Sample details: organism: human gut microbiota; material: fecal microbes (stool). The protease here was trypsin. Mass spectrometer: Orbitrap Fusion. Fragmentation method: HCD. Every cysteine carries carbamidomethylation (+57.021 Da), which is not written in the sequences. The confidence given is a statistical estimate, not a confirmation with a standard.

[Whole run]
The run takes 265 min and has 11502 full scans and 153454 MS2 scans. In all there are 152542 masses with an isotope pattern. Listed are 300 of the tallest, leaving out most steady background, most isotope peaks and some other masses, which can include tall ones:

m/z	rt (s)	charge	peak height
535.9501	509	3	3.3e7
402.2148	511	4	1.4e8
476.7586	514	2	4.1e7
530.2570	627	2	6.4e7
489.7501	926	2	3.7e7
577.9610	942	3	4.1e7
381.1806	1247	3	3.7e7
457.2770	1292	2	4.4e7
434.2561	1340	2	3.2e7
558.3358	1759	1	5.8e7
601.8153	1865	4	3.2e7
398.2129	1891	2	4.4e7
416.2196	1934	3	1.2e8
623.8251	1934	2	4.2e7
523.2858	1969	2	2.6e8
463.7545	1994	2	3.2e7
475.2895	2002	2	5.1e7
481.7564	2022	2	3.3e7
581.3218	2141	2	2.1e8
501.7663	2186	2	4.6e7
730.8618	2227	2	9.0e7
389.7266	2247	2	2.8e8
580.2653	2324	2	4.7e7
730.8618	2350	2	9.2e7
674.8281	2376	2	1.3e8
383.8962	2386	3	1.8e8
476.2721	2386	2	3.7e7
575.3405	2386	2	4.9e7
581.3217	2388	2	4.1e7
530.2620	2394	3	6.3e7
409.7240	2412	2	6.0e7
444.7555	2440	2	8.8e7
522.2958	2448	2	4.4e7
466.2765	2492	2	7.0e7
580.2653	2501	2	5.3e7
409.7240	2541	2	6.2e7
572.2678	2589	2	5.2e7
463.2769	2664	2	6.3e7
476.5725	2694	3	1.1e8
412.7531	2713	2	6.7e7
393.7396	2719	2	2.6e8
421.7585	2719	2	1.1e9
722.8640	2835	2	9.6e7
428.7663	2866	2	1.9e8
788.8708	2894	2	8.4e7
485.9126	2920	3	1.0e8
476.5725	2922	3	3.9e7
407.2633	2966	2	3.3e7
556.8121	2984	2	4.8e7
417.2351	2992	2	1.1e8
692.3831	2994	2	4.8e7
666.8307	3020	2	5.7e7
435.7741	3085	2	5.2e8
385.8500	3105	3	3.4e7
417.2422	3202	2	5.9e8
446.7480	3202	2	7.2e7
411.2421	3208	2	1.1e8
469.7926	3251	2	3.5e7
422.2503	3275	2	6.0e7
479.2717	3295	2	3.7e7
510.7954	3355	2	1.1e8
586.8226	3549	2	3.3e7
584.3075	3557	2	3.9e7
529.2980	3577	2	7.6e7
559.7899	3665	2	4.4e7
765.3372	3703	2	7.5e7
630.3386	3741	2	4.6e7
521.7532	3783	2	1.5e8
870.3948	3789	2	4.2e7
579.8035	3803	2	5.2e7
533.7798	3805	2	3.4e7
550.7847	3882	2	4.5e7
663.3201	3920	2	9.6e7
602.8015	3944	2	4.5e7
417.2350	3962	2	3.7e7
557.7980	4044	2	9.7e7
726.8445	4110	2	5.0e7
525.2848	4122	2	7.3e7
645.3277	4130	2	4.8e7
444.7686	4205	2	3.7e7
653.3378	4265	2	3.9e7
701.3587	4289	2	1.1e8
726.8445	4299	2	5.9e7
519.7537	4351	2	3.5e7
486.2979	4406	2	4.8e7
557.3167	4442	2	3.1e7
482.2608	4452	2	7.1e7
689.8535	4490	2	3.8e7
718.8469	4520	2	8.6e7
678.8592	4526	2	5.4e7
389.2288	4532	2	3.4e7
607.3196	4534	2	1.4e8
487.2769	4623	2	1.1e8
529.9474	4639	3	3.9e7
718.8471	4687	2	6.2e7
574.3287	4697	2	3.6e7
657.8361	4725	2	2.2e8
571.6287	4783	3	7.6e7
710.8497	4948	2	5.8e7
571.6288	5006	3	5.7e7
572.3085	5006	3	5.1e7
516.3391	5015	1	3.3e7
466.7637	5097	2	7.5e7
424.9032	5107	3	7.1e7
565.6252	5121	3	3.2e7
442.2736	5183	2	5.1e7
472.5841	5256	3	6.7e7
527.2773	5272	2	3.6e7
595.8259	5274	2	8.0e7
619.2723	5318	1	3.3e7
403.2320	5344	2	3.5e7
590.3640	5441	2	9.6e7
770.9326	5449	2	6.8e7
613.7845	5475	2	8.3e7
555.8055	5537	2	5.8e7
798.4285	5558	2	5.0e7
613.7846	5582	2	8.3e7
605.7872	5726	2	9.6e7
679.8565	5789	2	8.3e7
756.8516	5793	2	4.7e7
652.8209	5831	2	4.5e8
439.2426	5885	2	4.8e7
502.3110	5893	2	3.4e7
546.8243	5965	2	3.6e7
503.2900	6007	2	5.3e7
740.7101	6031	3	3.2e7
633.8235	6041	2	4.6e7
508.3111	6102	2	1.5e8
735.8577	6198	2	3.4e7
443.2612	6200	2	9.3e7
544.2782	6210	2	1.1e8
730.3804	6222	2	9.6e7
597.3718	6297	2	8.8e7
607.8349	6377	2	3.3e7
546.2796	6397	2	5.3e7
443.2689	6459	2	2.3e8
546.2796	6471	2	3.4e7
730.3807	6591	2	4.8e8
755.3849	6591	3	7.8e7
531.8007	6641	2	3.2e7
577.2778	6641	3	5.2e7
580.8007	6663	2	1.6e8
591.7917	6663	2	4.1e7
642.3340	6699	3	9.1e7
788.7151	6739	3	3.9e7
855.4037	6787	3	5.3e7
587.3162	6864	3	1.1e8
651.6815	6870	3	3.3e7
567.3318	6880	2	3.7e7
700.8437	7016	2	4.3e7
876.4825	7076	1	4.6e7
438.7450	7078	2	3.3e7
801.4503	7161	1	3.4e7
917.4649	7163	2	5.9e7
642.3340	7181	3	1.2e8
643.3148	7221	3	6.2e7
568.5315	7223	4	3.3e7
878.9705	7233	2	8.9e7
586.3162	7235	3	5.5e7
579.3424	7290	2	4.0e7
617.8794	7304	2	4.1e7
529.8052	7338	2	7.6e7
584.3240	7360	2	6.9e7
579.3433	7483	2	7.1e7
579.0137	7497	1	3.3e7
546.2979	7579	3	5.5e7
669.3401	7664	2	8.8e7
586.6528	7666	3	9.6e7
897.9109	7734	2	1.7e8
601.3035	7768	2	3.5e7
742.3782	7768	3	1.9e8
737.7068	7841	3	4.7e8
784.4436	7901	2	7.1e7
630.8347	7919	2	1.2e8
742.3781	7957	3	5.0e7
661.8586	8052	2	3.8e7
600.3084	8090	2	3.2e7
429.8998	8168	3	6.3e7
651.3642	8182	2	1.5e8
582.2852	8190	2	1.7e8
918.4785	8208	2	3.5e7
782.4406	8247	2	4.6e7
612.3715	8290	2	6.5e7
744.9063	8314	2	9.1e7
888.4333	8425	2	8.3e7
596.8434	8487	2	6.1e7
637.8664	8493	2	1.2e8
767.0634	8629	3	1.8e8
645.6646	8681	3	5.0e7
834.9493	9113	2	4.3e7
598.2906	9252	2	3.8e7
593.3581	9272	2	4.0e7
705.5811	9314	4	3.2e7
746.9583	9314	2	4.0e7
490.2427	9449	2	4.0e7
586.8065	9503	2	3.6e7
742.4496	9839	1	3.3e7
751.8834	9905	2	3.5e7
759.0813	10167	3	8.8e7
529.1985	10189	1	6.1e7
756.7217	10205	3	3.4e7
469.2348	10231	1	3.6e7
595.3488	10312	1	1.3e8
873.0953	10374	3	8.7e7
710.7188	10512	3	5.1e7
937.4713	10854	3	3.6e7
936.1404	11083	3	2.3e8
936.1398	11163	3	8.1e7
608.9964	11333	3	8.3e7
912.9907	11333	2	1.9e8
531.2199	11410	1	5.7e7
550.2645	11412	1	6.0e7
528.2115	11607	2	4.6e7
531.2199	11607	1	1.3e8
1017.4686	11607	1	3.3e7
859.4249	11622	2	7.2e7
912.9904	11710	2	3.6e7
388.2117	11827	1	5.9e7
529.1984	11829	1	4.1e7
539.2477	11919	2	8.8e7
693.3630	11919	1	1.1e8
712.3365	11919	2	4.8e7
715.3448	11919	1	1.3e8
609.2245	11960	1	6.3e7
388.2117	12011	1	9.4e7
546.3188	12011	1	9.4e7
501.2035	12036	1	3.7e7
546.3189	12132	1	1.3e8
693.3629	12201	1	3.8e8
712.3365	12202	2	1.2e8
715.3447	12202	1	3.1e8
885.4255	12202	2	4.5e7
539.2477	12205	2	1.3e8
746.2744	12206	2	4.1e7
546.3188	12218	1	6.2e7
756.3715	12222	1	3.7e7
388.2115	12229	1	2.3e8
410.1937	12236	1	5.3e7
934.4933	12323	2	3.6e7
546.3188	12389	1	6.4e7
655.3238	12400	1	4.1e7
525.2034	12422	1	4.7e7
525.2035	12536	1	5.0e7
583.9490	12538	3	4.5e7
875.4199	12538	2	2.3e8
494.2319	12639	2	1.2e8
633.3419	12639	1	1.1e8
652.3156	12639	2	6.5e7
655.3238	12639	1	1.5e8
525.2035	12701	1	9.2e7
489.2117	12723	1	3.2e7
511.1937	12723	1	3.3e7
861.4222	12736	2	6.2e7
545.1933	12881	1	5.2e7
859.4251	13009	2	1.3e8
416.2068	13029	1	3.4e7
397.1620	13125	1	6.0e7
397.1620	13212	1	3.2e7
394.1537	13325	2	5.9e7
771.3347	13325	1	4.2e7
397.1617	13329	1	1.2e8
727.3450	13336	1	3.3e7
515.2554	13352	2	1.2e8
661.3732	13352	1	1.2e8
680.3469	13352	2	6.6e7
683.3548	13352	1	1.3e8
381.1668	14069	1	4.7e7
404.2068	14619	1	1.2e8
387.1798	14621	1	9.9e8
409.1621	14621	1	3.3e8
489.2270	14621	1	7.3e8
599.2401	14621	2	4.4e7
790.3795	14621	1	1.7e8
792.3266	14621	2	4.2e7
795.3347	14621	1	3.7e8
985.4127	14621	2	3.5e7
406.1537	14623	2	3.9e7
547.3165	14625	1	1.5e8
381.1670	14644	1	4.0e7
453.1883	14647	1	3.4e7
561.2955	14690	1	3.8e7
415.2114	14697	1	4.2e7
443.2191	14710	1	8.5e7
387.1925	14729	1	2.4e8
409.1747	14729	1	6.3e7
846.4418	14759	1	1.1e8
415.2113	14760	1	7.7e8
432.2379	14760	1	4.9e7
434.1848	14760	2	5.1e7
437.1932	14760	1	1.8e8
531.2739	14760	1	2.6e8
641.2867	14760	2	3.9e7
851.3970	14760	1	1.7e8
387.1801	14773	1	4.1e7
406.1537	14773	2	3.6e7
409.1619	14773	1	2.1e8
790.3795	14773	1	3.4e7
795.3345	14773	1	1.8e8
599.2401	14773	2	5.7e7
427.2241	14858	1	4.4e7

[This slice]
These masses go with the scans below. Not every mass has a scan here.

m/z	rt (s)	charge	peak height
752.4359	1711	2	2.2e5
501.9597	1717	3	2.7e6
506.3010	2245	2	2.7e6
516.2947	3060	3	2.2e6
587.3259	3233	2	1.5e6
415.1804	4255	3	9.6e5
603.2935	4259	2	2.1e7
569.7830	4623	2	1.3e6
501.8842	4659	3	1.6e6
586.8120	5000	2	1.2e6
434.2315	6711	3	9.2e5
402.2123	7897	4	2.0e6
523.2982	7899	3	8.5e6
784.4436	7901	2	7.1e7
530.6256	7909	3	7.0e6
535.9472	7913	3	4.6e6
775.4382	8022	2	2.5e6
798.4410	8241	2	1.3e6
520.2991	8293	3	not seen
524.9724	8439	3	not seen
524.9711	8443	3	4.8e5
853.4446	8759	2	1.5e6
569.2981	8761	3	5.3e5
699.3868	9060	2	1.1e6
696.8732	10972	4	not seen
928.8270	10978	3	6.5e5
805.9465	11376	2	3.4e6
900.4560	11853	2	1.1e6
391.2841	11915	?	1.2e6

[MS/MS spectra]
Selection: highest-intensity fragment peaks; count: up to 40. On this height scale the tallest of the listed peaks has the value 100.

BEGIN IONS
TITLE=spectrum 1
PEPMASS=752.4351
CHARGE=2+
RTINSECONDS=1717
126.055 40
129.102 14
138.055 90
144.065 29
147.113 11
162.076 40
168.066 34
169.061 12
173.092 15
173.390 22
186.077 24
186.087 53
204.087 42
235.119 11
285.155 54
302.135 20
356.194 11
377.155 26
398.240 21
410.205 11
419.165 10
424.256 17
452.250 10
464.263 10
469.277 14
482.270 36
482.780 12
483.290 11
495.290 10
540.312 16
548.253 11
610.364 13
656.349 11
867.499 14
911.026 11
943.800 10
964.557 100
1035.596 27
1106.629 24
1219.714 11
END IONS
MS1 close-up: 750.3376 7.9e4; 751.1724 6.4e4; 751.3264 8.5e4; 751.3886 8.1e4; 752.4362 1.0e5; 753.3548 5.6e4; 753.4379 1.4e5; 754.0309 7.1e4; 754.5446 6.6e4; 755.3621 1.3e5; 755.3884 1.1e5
Top hit: GQVLAAPGSIKPHTK [almost certain, 99%]
Labelled peaks: 129.102: y1-H2O, 147.113: y1, 169.061: b2-NH3, 186.087: b2, 235.119: int. PH, 285.155: b3, 398.240: b4, 452.250: b5-NH3, 464.263: y4-H2O, 469.277: b5, 482.270: y4, 482.780: y9^2, 483.290: int. PGSIK, 540.312: b6, 610.364: y5, 867.499: y8, 964.557: y9, 1035.596: y10, 1106.629: y11, 1219.714: y12

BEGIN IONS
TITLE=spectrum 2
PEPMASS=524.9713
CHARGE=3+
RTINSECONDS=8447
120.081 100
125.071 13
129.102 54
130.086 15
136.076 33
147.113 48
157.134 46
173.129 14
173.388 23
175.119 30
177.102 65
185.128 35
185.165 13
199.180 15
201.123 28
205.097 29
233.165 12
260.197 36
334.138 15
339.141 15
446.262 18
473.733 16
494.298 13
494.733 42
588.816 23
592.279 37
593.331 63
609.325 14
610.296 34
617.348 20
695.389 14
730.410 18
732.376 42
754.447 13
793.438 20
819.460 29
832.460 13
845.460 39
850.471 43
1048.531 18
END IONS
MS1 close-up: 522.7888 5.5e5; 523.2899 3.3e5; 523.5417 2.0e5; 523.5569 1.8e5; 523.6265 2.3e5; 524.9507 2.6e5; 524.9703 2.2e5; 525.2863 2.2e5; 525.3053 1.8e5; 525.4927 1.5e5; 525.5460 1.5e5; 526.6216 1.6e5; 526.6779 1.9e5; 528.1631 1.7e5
Top hit: unassigned

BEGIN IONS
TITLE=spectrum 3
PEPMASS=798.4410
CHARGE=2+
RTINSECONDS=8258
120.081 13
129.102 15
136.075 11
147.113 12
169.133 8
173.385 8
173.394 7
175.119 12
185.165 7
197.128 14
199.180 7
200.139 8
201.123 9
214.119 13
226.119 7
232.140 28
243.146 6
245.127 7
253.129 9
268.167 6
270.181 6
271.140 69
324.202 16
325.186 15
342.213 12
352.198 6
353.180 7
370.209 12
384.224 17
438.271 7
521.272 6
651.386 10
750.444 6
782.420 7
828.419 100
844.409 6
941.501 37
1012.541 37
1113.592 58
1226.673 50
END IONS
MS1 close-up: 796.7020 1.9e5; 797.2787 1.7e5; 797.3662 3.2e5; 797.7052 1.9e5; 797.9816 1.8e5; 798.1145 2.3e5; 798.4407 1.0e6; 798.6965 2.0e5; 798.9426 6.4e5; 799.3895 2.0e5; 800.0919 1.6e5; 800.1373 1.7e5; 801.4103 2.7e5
Top hit: VNGVLTALPVS(fo)VADGR [more likely than not, 80%]
Labelled peaks: 169.133: int. PV-CO, 175.119: y1, 197.128: int. PV, 214.119: b2, 232.140: y2, 243.146: a3, 253.129: b3-H2O, 270.181: int. GVL, 271.140: b3, 342.213: a4, 352.198: b4-H2O, 353.180: b4-NH3, 370.209: b4, 384.224: int. NGVL, 750.444: b8-H2O, 828.419: y8, 941.501: y9, 1012.541: y10, 1113.592: y11, 1226.673: y12

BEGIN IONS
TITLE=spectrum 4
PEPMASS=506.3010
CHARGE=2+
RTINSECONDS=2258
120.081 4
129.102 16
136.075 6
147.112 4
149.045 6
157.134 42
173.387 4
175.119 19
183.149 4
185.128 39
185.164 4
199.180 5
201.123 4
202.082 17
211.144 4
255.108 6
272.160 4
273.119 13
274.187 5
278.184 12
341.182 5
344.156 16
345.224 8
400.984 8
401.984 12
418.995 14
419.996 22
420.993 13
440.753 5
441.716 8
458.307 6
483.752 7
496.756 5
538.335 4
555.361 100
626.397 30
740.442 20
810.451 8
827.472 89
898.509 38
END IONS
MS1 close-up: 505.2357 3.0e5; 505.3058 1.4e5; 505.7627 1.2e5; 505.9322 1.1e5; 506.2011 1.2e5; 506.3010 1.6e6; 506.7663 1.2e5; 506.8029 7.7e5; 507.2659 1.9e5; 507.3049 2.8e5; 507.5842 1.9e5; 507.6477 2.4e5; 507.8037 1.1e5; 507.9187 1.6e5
Top hit: IASNAPIAVR [almost certain, 99%]
Labelled peaks: 157.134: a2, 175.119: y1, 183.149: int. PI-CO, 185.128: b2, 202.082: int. SN, 211.144: int. PI, 255.108: int. ASN-H2O, 272.160: b3, 273.119: int. ASN, 274.187: y2, 278.184: y5^2, 344.156: int. ASNA, 345.224: y3, 440.753: y9-H2O^2, 458.307: y4, 538.335: y5-NH3, 555.361: y5, 626.397: y6, 740.442: y7, 810.451: y8-NH3, 827.472: y8, 898.509: y9

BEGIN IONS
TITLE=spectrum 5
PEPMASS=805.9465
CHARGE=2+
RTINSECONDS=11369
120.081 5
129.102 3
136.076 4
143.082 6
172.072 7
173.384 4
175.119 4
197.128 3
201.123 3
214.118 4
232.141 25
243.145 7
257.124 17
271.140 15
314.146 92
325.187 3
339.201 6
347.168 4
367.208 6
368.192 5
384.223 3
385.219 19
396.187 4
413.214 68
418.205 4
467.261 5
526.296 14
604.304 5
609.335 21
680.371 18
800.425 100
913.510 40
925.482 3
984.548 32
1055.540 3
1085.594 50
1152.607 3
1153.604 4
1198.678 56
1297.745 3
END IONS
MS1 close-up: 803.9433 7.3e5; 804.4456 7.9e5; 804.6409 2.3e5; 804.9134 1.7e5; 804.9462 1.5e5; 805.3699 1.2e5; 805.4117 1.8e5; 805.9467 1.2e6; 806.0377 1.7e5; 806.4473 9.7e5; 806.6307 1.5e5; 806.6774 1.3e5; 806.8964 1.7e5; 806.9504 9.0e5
Top hit: (carb)-VNGVLTALPVSVADGR [highly likely, 90%]
Labelled peaks: 143.082: b1, 172.072: int. NG, 175.119: y1, 197.128: int. PV, 232.141: y2, 257.124: b2, 271.140: int. NGV, 314.146: b3, 347.168: y3, 384.223: int. NGVL, 385.219: a4, 396.187: b4-NH3, 413.214: b4, 418.205: y4, 526.296: b5, 604.304: y6, 609.335: b6-H2O, 680.371: b7-H2O, 800.425: y8, 913.510: y9, 984.548: y10, 1085.594: y11, 1198.678: y12, 1297.745: y13

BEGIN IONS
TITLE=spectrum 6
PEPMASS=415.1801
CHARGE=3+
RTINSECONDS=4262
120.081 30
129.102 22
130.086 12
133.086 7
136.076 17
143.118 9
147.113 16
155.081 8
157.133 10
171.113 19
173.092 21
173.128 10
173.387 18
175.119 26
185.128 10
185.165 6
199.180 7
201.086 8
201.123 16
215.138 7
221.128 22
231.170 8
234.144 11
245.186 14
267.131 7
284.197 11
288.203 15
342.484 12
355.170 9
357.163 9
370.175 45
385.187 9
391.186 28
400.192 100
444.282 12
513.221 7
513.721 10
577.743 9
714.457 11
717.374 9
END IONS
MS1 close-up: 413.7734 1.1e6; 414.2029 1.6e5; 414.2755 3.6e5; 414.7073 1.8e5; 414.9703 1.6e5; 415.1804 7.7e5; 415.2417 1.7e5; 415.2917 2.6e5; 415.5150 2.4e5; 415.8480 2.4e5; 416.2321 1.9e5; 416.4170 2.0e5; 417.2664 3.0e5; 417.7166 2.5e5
Top hit: not identified

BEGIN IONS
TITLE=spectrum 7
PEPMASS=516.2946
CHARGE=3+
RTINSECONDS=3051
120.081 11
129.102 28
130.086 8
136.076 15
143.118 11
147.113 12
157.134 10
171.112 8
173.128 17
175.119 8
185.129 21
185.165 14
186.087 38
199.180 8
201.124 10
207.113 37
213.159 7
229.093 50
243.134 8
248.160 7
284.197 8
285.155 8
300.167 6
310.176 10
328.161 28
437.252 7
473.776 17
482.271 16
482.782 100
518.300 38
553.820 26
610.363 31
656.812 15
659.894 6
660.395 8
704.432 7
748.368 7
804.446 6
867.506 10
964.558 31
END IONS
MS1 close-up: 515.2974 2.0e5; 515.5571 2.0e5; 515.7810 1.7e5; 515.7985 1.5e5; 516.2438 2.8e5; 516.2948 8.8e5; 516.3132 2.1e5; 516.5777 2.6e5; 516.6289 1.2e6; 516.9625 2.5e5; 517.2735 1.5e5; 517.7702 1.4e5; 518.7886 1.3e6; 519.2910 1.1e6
Against scan 1, the neutral mass is about 43.01 Da heavier. The peaks in common include scan 1's y1, y4, y5, y8, y9 and y9^2. Moved by the same mass: that scan's b2 to 229.093, b3 to 328.161.
Top hit: (carb)-GQVLAAPGSIKPHTK [more likely than not, 80%]
Labelled peaks: 129.102: y1-H2O, 130.086: y1-NH3, 147.113: y1, 157.134: int. LA-CO, 173.128: int. SI-CO, 185.129: int. LA, 185.165: int. VL-CO, 201.124: int. SI, 213.159: int. VL, 229.093: b2, 248.160: y2, 284.197: int. VLA, 300.167: a3, 328.161: b3, 473.776: y9-H2O^2, 482.271: y4, 482.782: y9^2, 518.300: y10^2, 553.820: y11^2, 610.363: y5, 659.894: y13^2, 660.395: y13^2 isotope, 867.506: y8, 964.558: y9

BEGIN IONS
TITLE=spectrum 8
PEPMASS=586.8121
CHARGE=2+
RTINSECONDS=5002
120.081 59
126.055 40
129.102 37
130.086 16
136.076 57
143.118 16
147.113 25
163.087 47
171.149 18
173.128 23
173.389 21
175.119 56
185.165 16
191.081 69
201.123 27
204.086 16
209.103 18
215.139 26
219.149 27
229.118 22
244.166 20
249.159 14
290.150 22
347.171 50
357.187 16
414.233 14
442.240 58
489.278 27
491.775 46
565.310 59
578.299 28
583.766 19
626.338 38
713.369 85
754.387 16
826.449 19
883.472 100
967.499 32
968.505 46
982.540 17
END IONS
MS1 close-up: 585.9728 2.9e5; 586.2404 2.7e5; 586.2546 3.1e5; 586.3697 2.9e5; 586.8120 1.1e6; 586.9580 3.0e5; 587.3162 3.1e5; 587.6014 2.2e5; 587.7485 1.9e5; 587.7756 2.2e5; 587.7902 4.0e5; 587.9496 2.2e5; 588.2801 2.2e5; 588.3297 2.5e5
Top hit: (carb)-FVGLSHNTVR [highly likely, 90%]
Labelled peaks: 120.081: imm. F, 163.087: a1, 173.128: int. LS-CO, 175.119: y1, 191.081: b1, 201.123: int. LS, 290.150: b2, 347.171: b3, 357.187: y6^2, 442.240: y8^2, 489.278: y4, 491.775: y9^2, 578.299: prec-NH3^2, 626.338: y5, 713.369: y6, 826.449: y7, 883.472: y8, 982.540: y9

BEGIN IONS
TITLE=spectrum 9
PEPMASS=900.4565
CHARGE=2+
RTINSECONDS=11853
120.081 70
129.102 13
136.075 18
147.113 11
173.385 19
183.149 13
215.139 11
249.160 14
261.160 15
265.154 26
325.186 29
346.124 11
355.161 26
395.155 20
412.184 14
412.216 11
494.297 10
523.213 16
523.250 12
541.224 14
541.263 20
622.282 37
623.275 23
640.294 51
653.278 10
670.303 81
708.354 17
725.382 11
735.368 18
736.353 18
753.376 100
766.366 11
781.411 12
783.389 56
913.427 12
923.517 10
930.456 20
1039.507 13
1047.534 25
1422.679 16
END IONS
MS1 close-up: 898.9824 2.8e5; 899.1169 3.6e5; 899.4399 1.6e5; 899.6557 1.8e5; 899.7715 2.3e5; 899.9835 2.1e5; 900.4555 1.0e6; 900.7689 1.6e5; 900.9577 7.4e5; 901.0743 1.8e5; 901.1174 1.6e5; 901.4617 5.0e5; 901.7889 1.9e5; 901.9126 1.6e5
Top hit: EGPEQVIPINSEELFV [highly likely, 90%]
Labelled peaks: 120.081: imm. F, 261.160: int. LF, 265.154: y2, 325.186: int. PIN, 346.124: int. SEE, 355.161: int. PEQ, 395.155: b4-H2O, 412.184: int. GPEQ, 412.216: int. PINS, 523.213: b5-H2O, 541.224: b5, 541.263: int. PINSE, 622.282: b6-H2O, 640.294: b6, 670.303: int. PINSEE, 725.382: a7, 735.368: b7-H2O, 736.353: b7-NH3, 753.376: b7, 1047.534: y9, 1422.679: b13

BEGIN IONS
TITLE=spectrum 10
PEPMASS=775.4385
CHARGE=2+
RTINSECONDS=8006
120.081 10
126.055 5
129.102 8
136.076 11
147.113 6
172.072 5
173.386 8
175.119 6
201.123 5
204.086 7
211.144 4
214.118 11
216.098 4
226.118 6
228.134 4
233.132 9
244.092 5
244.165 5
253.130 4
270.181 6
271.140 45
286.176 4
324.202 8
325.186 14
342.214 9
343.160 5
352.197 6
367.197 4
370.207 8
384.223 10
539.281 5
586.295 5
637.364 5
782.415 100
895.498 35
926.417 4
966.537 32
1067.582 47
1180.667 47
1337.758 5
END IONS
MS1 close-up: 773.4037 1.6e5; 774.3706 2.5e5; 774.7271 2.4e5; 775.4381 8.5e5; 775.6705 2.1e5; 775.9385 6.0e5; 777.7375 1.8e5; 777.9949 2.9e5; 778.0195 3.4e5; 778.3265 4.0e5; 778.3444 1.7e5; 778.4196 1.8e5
Top hit: VNGVLTALPVSVAD(-h2o)GR [about even, 55%]; or VNGVLTALPVS(-h2o)VADGR [less likely, 30%]
Labelled peaks (top candidate): 172.072: int. NG, 175.119: y1, 211.144: int. LP, 214.118: b2, 253.130: b3-H2O, 270.181: int. GVL, 271.140: b3, 286.176: int. LTA, 342.214: a4, 352.197: b4-H2O, 370.207: b4, 384.223: int. NGVL, 586.295: y6, 637.364: b7-H2O, 782.415: y8, 895.498: y9, 966.537: y10, 1067.582: y11, 1180.667: y12

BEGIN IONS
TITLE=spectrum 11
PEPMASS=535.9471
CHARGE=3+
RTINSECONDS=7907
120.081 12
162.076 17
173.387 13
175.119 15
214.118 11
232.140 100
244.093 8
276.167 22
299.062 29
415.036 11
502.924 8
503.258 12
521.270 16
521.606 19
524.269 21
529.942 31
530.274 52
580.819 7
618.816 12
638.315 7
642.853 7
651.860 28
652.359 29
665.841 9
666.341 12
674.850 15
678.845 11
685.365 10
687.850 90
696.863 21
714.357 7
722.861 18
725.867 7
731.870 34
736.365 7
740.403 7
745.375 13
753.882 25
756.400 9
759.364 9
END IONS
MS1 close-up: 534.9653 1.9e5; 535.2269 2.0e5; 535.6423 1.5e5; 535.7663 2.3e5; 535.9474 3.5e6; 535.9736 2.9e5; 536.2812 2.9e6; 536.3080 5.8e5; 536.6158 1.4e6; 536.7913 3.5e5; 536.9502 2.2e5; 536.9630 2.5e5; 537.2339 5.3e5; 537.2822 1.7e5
Top hit: no reliable match

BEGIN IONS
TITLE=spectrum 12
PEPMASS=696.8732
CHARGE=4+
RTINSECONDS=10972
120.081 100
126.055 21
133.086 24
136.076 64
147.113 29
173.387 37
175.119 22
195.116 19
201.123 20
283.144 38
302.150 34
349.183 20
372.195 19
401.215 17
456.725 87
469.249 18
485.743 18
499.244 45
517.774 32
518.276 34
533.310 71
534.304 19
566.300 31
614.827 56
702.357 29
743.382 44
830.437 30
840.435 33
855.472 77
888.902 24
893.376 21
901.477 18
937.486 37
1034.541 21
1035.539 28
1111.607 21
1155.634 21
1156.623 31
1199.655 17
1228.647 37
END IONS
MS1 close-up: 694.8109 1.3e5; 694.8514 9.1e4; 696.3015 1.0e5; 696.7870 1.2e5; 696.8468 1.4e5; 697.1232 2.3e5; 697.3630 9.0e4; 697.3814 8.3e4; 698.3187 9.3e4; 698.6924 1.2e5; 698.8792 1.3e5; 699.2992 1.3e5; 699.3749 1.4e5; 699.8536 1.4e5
Top hit: PPGPLAPPQPFGPGFVPPPPPPPYGPGR [highly likely, 90%]
Labelled peaks: 120.081: imm. F, 136.076: imm. Y, 175.119: y1, 302.150: int. PFG, 349.183: b4, 372.195: y7^2, 401.215: int. PGFV, 469.249: y9^2, 517.774: y10^2, 518.276: y10^2 isotope, 533.310: b6, 566.300: y11^2, 614.827: y12^2, 743.382: y7, 840.435: y8, 855.472: b9, 937.486: y9, 1034.541: y10, 1035.539: y10 isotope, 1156.623: b12, 1228.647: y12

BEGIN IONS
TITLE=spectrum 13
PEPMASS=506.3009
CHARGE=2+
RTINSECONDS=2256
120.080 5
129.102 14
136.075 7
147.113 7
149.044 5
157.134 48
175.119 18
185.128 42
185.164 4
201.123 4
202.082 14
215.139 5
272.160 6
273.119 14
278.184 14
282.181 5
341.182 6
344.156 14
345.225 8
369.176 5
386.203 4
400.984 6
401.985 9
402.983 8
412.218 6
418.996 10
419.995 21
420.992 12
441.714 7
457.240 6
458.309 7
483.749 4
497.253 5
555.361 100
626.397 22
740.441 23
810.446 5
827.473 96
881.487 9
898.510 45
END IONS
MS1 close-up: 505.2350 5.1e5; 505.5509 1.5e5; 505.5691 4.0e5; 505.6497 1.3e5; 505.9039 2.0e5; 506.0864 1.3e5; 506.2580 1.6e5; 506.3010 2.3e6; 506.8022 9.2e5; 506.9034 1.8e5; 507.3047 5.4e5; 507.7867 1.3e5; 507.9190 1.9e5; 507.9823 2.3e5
Same precursor as scan 4 and at about the same time. Shared peaks include scan 4's y3, y4, y5, y5^2, y6, y7, y8 and y9.
Top hit: IASNAPIAVR [almost certain, 99%]
Labelled peaks: 157.134: a2, 175.119: y1, 185.128: b2, 202.082: int. SN, 272.160: b3, 273.119: int. ASN, 278.184: y5^2, 282.181: int. API, 344.156: int. ASNA, 345.225: y3, 369.176: b4-NH3, 386.203: b4, 457.240: b5, 458.309: y4, 555.361: y5, 626.397: y6, 740.441: y7, 810.446: y8-NH3, 827.473: y8, 881.487: y9-NH3, 898.510: y9

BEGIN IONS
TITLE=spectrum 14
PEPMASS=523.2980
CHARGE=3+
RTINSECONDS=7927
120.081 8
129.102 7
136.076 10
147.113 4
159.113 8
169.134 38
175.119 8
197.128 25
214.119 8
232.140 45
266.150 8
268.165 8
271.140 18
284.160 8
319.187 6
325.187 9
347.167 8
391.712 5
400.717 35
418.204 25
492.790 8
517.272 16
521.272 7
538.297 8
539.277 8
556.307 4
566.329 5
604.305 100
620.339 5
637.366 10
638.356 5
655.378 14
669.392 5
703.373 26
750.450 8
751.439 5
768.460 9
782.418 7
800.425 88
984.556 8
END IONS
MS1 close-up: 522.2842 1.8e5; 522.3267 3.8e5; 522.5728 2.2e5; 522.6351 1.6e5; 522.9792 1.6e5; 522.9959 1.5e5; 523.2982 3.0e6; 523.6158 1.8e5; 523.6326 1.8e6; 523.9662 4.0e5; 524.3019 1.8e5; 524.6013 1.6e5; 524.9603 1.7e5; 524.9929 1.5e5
Compared with scan 5, the neutral mass is about 43.01 Da lighter. Shared peaks include scan 5's y1, y2, y3, y4, y6, y8 and y10. Shifted by that mass: that scan's b2 to 214.119, b3 to 271.140.
Top hit: VNGVLTALPVSVADGR [almost certain, 99%]
Labelled peaks: 169.134: int. PV-CO, 175.119: y1, 197.128: int. PV, 214.119: b2, 232.140: y2, 266.150: int. PVS-H2O, 271.140: b3, 284.160: int. PVS, 347.167: y3, 391.712: y8-H2O^2, 400.717: y8^2, 418.204: y4, 517.272: y5, 566.329: b6-H2O, 604.305: y6, 637.366: b7-H2O, 638.356: b7-NH3, 655.378: b7, 703.373: y7, 750.450: b8-H2O, 751.439: b8-NH3, 768.460: b8, 782.418: y8-H2O, 800.425: y8, 984.556: y10

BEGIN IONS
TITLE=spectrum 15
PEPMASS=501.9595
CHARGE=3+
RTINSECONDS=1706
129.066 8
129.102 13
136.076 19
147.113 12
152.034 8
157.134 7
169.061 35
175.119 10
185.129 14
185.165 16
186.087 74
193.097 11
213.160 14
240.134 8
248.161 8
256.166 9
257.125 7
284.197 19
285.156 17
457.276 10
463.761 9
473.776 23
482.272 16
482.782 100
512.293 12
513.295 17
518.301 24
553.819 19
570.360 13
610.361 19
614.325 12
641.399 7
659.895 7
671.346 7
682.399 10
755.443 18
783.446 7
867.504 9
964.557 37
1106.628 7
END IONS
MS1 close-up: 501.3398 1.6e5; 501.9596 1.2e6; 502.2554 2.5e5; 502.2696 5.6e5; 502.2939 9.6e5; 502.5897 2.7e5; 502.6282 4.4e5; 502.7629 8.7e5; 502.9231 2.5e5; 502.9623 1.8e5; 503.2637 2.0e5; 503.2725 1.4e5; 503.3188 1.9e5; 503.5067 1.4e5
Same neutral mass as scan 1, in a different charge state and at about the same time. Shared peaks include scan 1's b3, y1, y4, y5, y8, y9, y9^2 and y11.
Top hit: GQVLAAPGSIKPHTK [almost certain, 99%]
Labelled peaks: 129.102: y1-H2O, 147.113: y1, 157.134: int. LA-CO, 169.061: b2-NH3, 185.129: int. LA, 185.165: int. VL-CO, 186.087: b2, 213.160: int. VL, 240.134: int. AAP, 248.161: y2, 256.166: int. LAA, 284.197: int. VLA, 285.156: b3, 473.776: y9-H2O^2, 482.272: y4, 482.782: y9^2, 518.301: y10^2, 553.819: y11^2, 610.361: y5, 659.895: y13^2, 867.504: y8, 964.557: y9, 1106.628: y11

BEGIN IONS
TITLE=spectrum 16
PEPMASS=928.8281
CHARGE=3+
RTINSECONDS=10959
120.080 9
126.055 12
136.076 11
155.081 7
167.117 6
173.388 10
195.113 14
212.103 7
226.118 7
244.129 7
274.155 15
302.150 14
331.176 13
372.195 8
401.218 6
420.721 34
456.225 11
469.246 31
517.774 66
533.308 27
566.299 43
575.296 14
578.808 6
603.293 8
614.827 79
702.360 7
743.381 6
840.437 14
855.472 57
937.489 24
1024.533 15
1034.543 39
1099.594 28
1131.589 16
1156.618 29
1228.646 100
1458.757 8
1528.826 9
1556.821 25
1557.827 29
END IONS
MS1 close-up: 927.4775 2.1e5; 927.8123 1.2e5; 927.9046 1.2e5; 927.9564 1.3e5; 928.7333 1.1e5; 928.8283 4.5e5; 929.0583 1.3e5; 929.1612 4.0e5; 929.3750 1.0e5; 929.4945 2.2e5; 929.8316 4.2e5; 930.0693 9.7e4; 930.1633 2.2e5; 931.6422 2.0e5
Same neutral mass as scan 12, in a different charge state and at about the same time. The peaks in common include that scan's y8, y9, y9^2, y10, y10^2, y11^2, y12 and y12^2.
Top hit: PPGPLAPPQPFGPGFVPPPPPPPYGPGR [highly likely, 90%]
Labelled peaks: 120.080: imm. F, 136.076: imm. Y, 155.081: int. PG, 167.117: a2, 195.113: b2, 212.103: int. GPG, 226.118: int. PQ, 302.150: int. PFG, 331.176: b4-H2O, 372.195: y7^2, 401.218: int. PGFV, 420.721: y8^2, 456.225: int. PFGPG, 469.246: y9^2, 517.774: y10^2, 533.308: b6, 566.299: y11^2, 603.293: int. PFGPGF, 614.827: y12^2, 743.381: y7, 840.437: y8, 855.472: b9, 937.489: y9, 1034.543: y10, 1099.594: b11, 1131.589: y11, 1156.618: b12, 1228.646: y12, 1528.826: a16, 1556.821: b16, 1557.827: b16 isotope

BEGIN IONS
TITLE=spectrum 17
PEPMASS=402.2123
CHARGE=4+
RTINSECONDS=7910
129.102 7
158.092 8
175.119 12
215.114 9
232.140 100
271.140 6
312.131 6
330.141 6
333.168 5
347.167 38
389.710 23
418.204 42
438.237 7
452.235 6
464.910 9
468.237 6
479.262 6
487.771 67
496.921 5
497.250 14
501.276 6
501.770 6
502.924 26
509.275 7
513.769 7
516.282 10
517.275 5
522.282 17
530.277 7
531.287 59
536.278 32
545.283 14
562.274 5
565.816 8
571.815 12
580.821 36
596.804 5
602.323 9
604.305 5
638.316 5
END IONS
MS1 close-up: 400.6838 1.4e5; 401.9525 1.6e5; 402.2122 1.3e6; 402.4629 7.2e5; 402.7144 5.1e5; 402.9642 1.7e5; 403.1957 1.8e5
Top hit: not identified

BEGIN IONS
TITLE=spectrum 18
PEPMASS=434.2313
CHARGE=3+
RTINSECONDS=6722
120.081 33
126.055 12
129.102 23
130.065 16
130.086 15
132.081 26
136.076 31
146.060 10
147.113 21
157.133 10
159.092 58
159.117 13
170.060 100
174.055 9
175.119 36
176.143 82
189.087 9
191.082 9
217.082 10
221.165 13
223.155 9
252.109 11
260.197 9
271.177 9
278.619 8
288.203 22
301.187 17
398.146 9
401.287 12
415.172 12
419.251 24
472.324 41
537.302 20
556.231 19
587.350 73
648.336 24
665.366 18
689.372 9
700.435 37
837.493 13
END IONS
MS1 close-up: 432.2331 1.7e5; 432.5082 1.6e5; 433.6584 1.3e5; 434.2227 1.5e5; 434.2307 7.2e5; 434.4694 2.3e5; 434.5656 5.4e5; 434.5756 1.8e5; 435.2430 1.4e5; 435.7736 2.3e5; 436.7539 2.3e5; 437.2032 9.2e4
Top hit: WYNHIDALLR [almost certain, 99%]
Labelled peaks: 136.076: imm. Y, 159.092: imm. W, 175.119: y1, 271.177: y2-NH3, 288.203: y2, 401.287: y3, 415.172: int. YNH, 419.251: y7^2, 472.324: y4, 587.350: y5, 700.435: y6, 837.493: y7

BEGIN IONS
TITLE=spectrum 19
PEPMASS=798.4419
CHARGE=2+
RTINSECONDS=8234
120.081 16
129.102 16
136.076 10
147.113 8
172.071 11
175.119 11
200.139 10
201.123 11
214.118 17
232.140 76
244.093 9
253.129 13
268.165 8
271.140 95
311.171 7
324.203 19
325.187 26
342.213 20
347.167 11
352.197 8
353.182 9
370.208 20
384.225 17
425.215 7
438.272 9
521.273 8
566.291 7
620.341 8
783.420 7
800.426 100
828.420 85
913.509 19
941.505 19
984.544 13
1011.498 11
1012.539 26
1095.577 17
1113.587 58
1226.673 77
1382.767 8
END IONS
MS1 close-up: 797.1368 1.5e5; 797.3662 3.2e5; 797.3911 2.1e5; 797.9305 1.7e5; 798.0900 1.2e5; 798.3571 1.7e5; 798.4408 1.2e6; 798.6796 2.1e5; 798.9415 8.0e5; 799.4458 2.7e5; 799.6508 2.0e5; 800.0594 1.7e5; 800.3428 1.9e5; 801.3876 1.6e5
Compared with scan 14, the neutral mass is about 28.00 Da heavier. Recurring here: scan 14's b2, b3, y1, y2 and y3. Shifted by that mass: that scan's y8 to 828.420, y10 to 1012.539.
Top hit: VNGVLTALPVS(fo)VADGR [more likely than not, 75%]; or VNGVLT(fo)ALPVSVADGR [less likely, 15%]
Labelled peaks (top candidate): 172.071: int. NG, 175.119: y1, 214.118: b2, 232.140: y2, 244.093: int. ADG, 253.129: b3-H2O, 271.140: b3, 342.213: a4, 347.167: y3, 352.197: b4-H2O, 353.182: b4-NH3, 370.208: b4, 384.225: int. NGVL, 828.420: y8, 941.505: y9, 1012.539: y10, 1095.577: y11-H2O, 1113.587: y11, 1226.673: y12, 1382.767: y14

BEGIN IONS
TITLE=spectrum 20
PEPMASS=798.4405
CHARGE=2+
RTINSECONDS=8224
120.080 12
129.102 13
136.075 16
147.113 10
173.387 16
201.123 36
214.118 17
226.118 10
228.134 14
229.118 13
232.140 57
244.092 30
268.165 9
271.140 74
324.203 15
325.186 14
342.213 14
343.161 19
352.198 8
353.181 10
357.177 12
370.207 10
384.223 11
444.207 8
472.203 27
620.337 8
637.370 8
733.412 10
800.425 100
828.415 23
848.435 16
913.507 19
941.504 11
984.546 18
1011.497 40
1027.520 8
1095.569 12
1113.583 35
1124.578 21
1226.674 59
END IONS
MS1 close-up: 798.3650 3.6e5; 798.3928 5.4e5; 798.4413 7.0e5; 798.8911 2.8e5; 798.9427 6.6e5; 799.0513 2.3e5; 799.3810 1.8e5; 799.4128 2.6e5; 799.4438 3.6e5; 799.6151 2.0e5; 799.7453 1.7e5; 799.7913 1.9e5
Compared with scan 14, this peptide measures about 27.99 Da heavier. The peaks in common include that scan's b2, b3, y2, y8 and y10.
Top hit: VNGVLT(fo)ALPVSVADGR [highly likely, 90%]
Labelled peaks: 214.118: b2, 232.140: y2, 244.092: int. ADG, 271.140: b3, 342.213: a4, 343.161: int. VADG, 352.198: b4-H2O, 353.181: b4-NH3, 370.207: b4, 384.223: int. NGVL, 800.425: y8, 913.507: y9, 984.546: y10, 1095.569: y11-H2O, 1113.583: y11, 1226.674: y12

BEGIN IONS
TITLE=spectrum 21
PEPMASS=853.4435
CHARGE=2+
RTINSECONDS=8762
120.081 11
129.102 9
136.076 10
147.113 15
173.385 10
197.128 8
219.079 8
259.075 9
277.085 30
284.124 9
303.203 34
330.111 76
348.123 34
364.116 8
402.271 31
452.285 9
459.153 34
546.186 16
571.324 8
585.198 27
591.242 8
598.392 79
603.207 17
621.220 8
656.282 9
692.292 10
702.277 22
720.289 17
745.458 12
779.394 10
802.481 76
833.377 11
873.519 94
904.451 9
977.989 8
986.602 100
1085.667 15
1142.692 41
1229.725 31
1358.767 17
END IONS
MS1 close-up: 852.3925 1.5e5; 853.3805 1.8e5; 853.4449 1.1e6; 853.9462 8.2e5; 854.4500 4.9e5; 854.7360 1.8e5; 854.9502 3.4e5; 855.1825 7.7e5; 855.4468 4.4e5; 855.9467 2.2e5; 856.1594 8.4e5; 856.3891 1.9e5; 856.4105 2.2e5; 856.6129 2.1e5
Top hit: EAM(ox)ESGVLAGFPVVGVK [almost certain, 98%]
Labelled peaks: 120.081: imm. F, 129.102: y1-H2O, 147.113: y1, 197.128: int. PV, 219.079: int. AM(ox), 259.075: int. M(ox)E-H2O, 277.085: int. M(ox)E, 284.124: b3-CH4SO, 303.203: y3, 330.111: b3-H2O, 348.123: b3, 364.116: int. M(ox)ES, 402.271: y4, 452.285: int. PVVGV, 459.153: b4-H2O, 546.186: b5-H2O, 598.392: y6, 603.207: b6-H2O, 621.220: b6, 692.292: a7, 702.277: b7-H2O, 720.289: b7, 745.458: y7, 802.481: y8, 833.377: b8, 873.519: y9, 986.602: y10, 1085.667: y11, 1142.692: y12, 1229.725: y13, 1358.767: y14

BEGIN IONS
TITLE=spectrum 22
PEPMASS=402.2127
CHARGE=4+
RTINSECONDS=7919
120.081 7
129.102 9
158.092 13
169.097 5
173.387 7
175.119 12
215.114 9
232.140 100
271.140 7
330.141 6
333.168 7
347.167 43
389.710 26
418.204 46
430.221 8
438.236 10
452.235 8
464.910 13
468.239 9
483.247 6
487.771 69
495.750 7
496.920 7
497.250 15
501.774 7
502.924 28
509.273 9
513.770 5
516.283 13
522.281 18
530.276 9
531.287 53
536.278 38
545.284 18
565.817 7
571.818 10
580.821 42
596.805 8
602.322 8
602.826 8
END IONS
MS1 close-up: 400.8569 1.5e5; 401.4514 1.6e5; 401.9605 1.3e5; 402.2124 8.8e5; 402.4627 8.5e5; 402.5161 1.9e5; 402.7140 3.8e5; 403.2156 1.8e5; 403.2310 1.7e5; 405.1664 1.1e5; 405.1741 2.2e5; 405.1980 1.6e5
Top hit: no confident match

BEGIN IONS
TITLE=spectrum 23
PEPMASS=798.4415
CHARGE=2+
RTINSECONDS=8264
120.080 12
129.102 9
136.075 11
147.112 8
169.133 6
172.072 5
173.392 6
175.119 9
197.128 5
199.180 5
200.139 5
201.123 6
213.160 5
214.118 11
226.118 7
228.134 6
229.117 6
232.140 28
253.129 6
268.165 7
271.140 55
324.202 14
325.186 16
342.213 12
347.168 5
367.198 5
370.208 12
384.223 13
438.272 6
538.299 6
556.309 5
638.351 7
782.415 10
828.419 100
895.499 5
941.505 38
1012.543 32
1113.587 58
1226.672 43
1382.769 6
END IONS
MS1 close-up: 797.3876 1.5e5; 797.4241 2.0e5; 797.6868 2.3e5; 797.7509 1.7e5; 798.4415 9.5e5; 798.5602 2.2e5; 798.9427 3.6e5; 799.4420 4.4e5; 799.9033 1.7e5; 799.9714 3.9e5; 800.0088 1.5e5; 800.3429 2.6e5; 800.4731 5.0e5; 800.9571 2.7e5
Same precursor as scan 20. A modification may sit on another residue here, which would move the fragments between the two sites. Recurring here: that scan's b2, b3, b4, y2, y11 and y12.
Top hit: VNGVLTALPVS(fo)VADGR [more likely than not, 80%]
Labelled peaks: 169.133: int. PV-CO, 172.072: int. NG, 175.119: y1, 197.128: int. PV, 213.160: int. VL, 214.118: b2, 232.140: y2, 253.129: b3-H2O, 271.140: b3, 342.213: a4, 347.168: y3, 370.208: b4, 384.223: int. NGVL, 638.351: b7-NH3, 828.419: y8, 941.505: y9, 1012.543: y10, 1113.587: y11, 1226.672: y12, 1382.769: y14

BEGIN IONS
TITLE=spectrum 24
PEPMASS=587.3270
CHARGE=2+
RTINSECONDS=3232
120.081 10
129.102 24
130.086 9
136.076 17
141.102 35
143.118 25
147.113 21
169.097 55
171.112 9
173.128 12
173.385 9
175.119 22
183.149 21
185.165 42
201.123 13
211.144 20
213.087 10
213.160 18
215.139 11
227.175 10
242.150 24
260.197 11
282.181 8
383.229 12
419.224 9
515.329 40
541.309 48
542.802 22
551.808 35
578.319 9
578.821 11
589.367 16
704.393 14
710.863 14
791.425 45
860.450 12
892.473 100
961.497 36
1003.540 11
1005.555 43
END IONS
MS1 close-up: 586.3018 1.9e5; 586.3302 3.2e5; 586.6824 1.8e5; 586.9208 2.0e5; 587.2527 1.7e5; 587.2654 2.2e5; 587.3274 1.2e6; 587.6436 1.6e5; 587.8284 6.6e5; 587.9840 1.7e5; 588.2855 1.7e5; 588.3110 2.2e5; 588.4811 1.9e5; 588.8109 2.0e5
Top hit: no peptide assigned

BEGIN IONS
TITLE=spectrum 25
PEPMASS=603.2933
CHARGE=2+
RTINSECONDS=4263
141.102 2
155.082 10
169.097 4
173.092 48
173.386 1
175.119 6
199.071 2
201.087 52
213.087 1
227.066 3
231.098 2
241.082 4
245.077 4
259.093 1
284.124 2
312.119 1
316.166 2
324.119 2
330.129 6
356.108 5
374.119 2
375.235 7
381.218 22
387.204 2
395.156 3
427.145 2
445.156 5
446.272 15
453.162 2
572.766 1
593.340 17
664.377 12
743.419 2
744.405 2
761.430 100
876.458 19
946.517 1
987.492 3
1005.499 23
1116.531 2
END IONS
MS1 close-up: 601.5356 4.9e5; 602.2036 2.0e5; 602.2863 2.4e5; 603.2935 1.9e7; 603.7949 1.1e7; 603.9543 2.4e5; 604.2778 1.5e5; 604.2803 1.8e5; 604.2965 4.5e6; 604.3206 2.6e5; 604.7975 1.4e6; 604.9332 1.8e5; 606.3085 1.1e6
Top hit: AEEDPAFASIR [almost certain, 99%]
Labelled peaks: 141.102: int. PA-CO, 169.097: int. PA, 173.092: a2, 175.119: y1, 201.087: b2, 213.087: int. DP, 227.066: int. ED-H2O, 231.098: int. EE-CO, 241.082: int. EE-H2O, 245.077: int. ED, 259.093: int. EE, 284.124: int. DPA, 312.119: b3-H2O, 316.166: int. PAF, 330.129: b3, 356.108: int. EED-H2O, 374.119: int. EED, 375.235: y3, 381.218: y7^2, 387.204: int. PAFA, 427.145: b4-H2O, 445.156: b4, 446.272: y4, 593.340: y5, 664.377: y6, 743.419: y7-H2O, 744.405: y7-NH3, 761.430: y7, 876.458: y8, 987.492: y9-H2O, 1005.499: y9, 1116.531: y10-H2O

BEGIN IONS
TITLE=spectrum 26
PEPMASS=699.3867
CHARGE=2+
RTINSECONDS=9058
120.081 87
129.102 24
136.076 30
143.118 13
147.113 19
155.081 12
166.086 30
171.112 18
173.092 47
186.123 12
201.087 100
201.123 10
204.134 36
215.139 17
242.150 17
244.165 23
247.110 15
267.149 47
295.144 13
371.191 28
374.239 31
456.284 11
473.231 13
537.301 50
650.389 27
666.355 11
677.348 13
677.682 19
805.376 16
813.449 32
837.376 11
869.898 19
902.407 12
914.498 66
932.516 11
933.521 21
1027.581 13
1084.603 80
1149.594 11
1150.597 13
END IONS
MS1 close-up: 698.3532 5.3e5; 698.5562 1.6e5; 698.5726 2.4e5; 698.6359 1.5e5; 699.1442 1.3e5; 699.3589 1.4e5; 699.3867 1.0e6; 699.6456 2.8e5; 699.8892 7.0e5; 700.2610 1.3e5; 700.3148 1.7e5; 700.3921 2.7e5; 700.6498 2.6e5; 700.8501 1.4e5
Top hit: AEIGLTYIYGIGK [almost certain, 99%]
Labelled peaks: 129.102: y1-H2O, 136.076: imm. Y, 143.118: int. IG-CO, 147.113: y1, 171.112: int. IG, 173.092: a2, 186.123: y2-H2O, 201.087: b2, 204.134: y2, 215.139: int. LT, 371.191: b4, 374.239: y4, 537.301: y5, 650.389: y6, 813.449: y7, 914.498: y8, 1027.581: y9, 1084.603: y10

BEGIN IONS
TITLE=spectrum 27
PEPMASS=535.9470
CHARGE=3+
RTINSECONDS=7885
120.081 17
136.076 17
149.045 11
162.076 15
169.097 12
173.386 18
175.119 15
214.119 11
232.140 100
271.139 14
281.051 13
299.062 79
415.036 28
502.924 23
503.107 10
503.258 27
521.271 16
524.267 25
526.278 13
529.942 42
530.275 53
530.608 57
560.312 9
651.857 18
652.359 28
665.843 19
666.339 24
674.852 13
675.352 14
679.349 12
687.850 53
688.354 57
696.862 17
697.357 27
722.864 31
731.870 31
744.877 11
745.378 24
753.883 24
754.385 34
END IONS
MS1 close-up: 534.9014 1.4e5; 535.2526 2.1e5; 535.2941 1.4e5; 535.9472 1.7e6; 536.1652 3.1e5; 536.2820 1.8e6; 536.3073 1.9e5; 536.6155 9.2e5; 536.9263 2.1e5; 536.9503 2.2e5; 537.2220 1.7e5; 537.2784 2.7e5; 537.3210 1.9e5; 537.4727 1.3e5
Top hit: no peptide assigned

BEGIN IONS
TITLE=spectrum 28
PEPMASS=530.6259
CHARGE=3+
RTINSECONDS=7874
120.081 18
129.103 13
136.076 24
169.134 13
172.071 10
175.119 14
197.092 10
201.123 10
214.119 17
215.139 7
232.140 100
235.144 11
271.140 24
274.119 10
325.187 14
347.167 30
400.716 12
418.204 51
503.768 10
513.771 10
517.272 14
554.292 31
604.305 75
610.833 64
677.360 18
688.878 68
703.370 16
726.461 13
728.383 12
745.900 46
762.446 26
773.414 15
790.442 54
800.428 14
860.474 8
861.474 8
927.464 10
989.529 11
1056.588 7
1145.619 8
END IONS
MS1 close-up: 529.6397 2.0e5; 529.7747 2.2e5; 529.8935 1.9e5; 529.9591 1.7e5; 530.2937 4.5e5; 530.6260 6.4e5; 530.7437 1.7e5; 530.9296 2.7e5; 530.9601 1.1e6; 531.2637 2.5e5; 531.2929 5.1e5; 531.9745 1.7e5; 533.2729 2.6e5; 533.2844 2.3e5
Top hit: no peptide assigned

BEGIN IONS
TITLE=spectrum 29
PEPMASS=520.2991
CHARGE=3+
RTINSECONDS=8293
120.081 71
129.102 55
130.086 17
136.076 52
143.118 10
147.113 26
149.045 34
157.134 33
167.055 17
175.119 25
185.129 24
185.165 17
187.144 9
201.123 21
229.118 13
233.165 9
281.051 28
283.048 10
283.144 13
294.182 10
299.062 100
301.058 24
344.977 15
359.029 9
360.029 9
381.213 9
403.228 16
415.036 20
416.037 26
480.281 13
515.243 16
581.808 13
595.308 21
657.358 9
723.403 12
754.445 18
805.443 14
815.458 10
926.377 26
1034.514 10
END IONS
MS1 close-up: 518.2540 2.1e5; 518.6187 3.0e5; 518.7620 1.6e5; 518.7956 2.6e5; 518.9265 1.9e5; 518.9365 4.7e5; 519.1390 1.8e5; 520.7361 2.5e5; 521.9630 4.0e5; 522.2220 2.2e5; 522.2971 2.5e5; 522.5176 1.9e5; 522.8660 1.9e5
Top hit: LALVKDNPLDVSFK [almost certain, 99%]
Labelled peaks: 120.081: imm. F, 129.102: y1-H2O, 130.086: y1-NH3, 147.113: y1, 157.134: a2, 185.129: b2, 294.182: y2, 381.213: y3, 403.228: y7^2, 480.281: y4, 581.808: y10^2, 595.308: y5, 723.403: y13^2, 754.445: b7, 805.443: y7, 1034.514: y9

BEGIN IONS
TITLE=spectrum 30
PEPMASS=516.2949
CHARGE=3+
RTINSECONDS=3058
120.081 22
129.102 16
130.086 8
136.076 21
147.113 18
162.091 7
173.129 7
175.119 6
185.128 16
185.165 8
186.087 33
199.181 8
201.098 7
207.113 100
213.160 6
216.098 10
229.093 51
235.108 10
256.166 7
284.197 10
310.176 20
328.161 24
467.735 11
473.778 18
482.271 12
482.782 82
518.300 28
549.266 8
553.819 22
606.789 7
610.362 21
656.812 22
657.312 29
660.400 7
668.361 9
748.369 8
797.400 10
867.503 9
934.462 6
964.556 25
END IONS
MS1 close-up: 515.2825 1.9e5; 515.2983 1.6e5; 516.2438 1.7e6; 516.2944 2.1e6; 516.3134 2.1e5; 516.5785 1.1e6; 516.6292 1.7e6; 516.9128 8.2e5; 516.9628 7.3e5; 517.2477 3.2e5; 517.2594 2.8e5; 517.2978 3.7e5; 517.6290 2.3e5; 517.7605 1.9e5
Relative to scan 15, this peptide measures about 43.01 Da heavier. The peaks in common include scan 15's y1, y4, y5, y8, y9, y9^2, y10^2 and y11^2. Moved by the same mass: that scan's b2 to 229.093, b3 to 328.161.
Top hit: (carb)-GQVLAAPGSIKPHTK [highly likely, 85%]
Labelled peaks: 129.102: y1-H2O, 130.086: y1-NH3, 147.113: y1, 185.128: int. LA, 185.165: int. VL-CO, 201.098: a2, 213.160: int. VL, 229.093: b2, 256.166: int. LAA, 284.197: int. VLA, 328.161: b3, 473.778: y9-H2O^2, 482.271: y4, 482.782: y9^2, 518.300: y10^2, 553.819: y11^2, 610.362: y5, 867.503: y8, 964.556: y9

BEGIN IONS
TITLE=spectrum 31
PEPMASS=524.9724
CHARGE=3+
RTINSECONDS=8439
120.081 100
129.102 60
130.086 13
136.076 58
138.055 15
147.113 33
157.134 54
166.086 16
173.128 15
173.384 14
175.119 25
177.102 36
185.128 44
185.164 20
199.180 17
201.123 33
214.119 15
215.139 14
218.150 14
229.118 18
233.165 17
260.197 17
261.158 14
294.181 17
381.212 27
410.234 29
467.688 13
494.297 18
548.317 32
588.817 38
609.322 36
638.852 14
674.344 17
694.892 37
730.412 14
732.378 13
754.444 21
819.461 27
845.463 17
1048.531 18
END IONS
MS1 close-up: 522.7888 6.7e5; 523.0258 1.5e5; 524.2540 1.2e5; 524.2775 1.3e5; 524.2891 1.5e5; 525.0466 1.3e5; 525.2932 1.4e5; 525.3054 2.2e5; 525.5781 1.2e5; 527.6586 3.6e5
Top hit: no peptide assigned

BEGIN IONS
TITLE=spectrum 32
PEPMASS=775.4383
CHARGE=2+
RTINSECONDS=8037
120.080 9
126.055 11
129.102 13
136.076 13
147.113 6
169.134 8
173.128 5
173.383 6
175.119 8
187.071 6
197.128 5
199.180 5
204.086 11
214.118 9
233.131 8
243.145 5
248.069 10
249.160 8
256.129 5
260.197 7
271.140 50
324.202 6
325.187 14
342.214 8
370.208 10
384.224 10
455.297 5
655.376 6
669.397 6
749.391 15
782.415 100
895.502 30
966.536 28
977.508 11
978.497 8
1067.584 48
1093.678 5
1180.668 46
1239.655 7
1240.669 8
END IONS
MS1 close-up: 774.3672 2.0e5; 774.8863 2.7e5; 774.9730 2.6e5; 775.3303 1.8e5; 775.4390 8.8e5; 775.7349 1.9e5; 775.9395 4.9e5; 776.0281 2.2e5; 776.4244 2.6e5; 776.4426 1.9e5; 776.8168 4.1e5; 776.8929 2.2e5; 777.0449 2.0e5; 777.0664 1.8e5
Against scan 14, the neutral mass is about 18.01 Da lighter. Recurring here: scan 14's b2, b3, b7 and y1. Shifted by that mass: that scan's y8 to 782.415, y10 to 966.536.
Top hit: VNGVLTALPVSVAD(-h2o)GR [about even, 55%]; or VNGVLTALPVS(-h2o)VADGR [less likely, 30%]
Labelled peaks (top candidate): 169.134: int. PV-CO, 175.119: y1, 197.128: int. PV, 214.118: b2, 243.145: a3, 271.140: b3, 342.214: a4, 370.208: b4, 384.224: int. NGVL, 655.376: b7, 782.415: y8, 895.502: y9, 966.536: y10, 1067.584: y11, 1180.668: y12

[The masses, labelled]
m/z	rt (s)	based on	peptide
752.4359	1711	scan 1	GQVLAAPGSIKPHTK
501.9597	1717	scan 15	GQVLAAPGSIKPHTK
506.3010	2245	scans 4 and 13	IASNAPIAVR
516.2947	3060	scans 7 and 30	(carb)-GQVLAAPGSIKPHTK
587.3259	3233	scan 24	unlabelled
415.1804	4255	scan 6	unlabelled
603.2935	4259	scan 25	AEEDPAFASIR
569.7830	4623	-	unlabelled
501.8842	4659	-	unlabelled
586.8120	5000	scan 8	(carb)-FVGLSHNTVR
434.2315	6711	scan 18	WYNHIDALLR
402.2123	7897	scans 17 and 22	unlabelled
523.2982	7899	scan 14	VNGVLTALPVSVADGR
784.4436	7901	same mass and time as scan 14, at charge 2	VNGVLTALPVSVADGR
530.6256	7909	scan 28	unlabelled
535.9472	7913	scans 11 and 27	unlabelled
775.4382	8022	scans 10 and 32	VNGVLTALPVSVAD(-h2o)GR (site uncertain)
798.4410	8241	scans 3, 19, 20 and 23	VNGVLT(fo)ALPVSVADGR
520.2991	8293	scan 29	LALVKDNPLDVSFK
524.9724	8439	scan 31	unlabelled
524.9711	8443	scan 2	unlabelled
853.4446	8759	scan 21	EAM(ox)ESGVLAGFPVVGVK
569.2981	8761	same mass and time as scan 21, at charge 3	EAM(ox)ESGVLAGFPVVGVK
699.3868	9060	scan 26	AEIGLTYIYGIGK
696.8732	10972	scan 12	PPGPLAPPQPFGPGFVPPPPPPPYGPGR
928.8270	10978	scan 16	PPGPLAPPQPFGPGFVPPPPPPPYGPGR
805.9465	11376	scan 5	(carb)-VNGVLTALPVSVADGR
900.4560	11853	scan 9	EGPEQVIPINSEELFV
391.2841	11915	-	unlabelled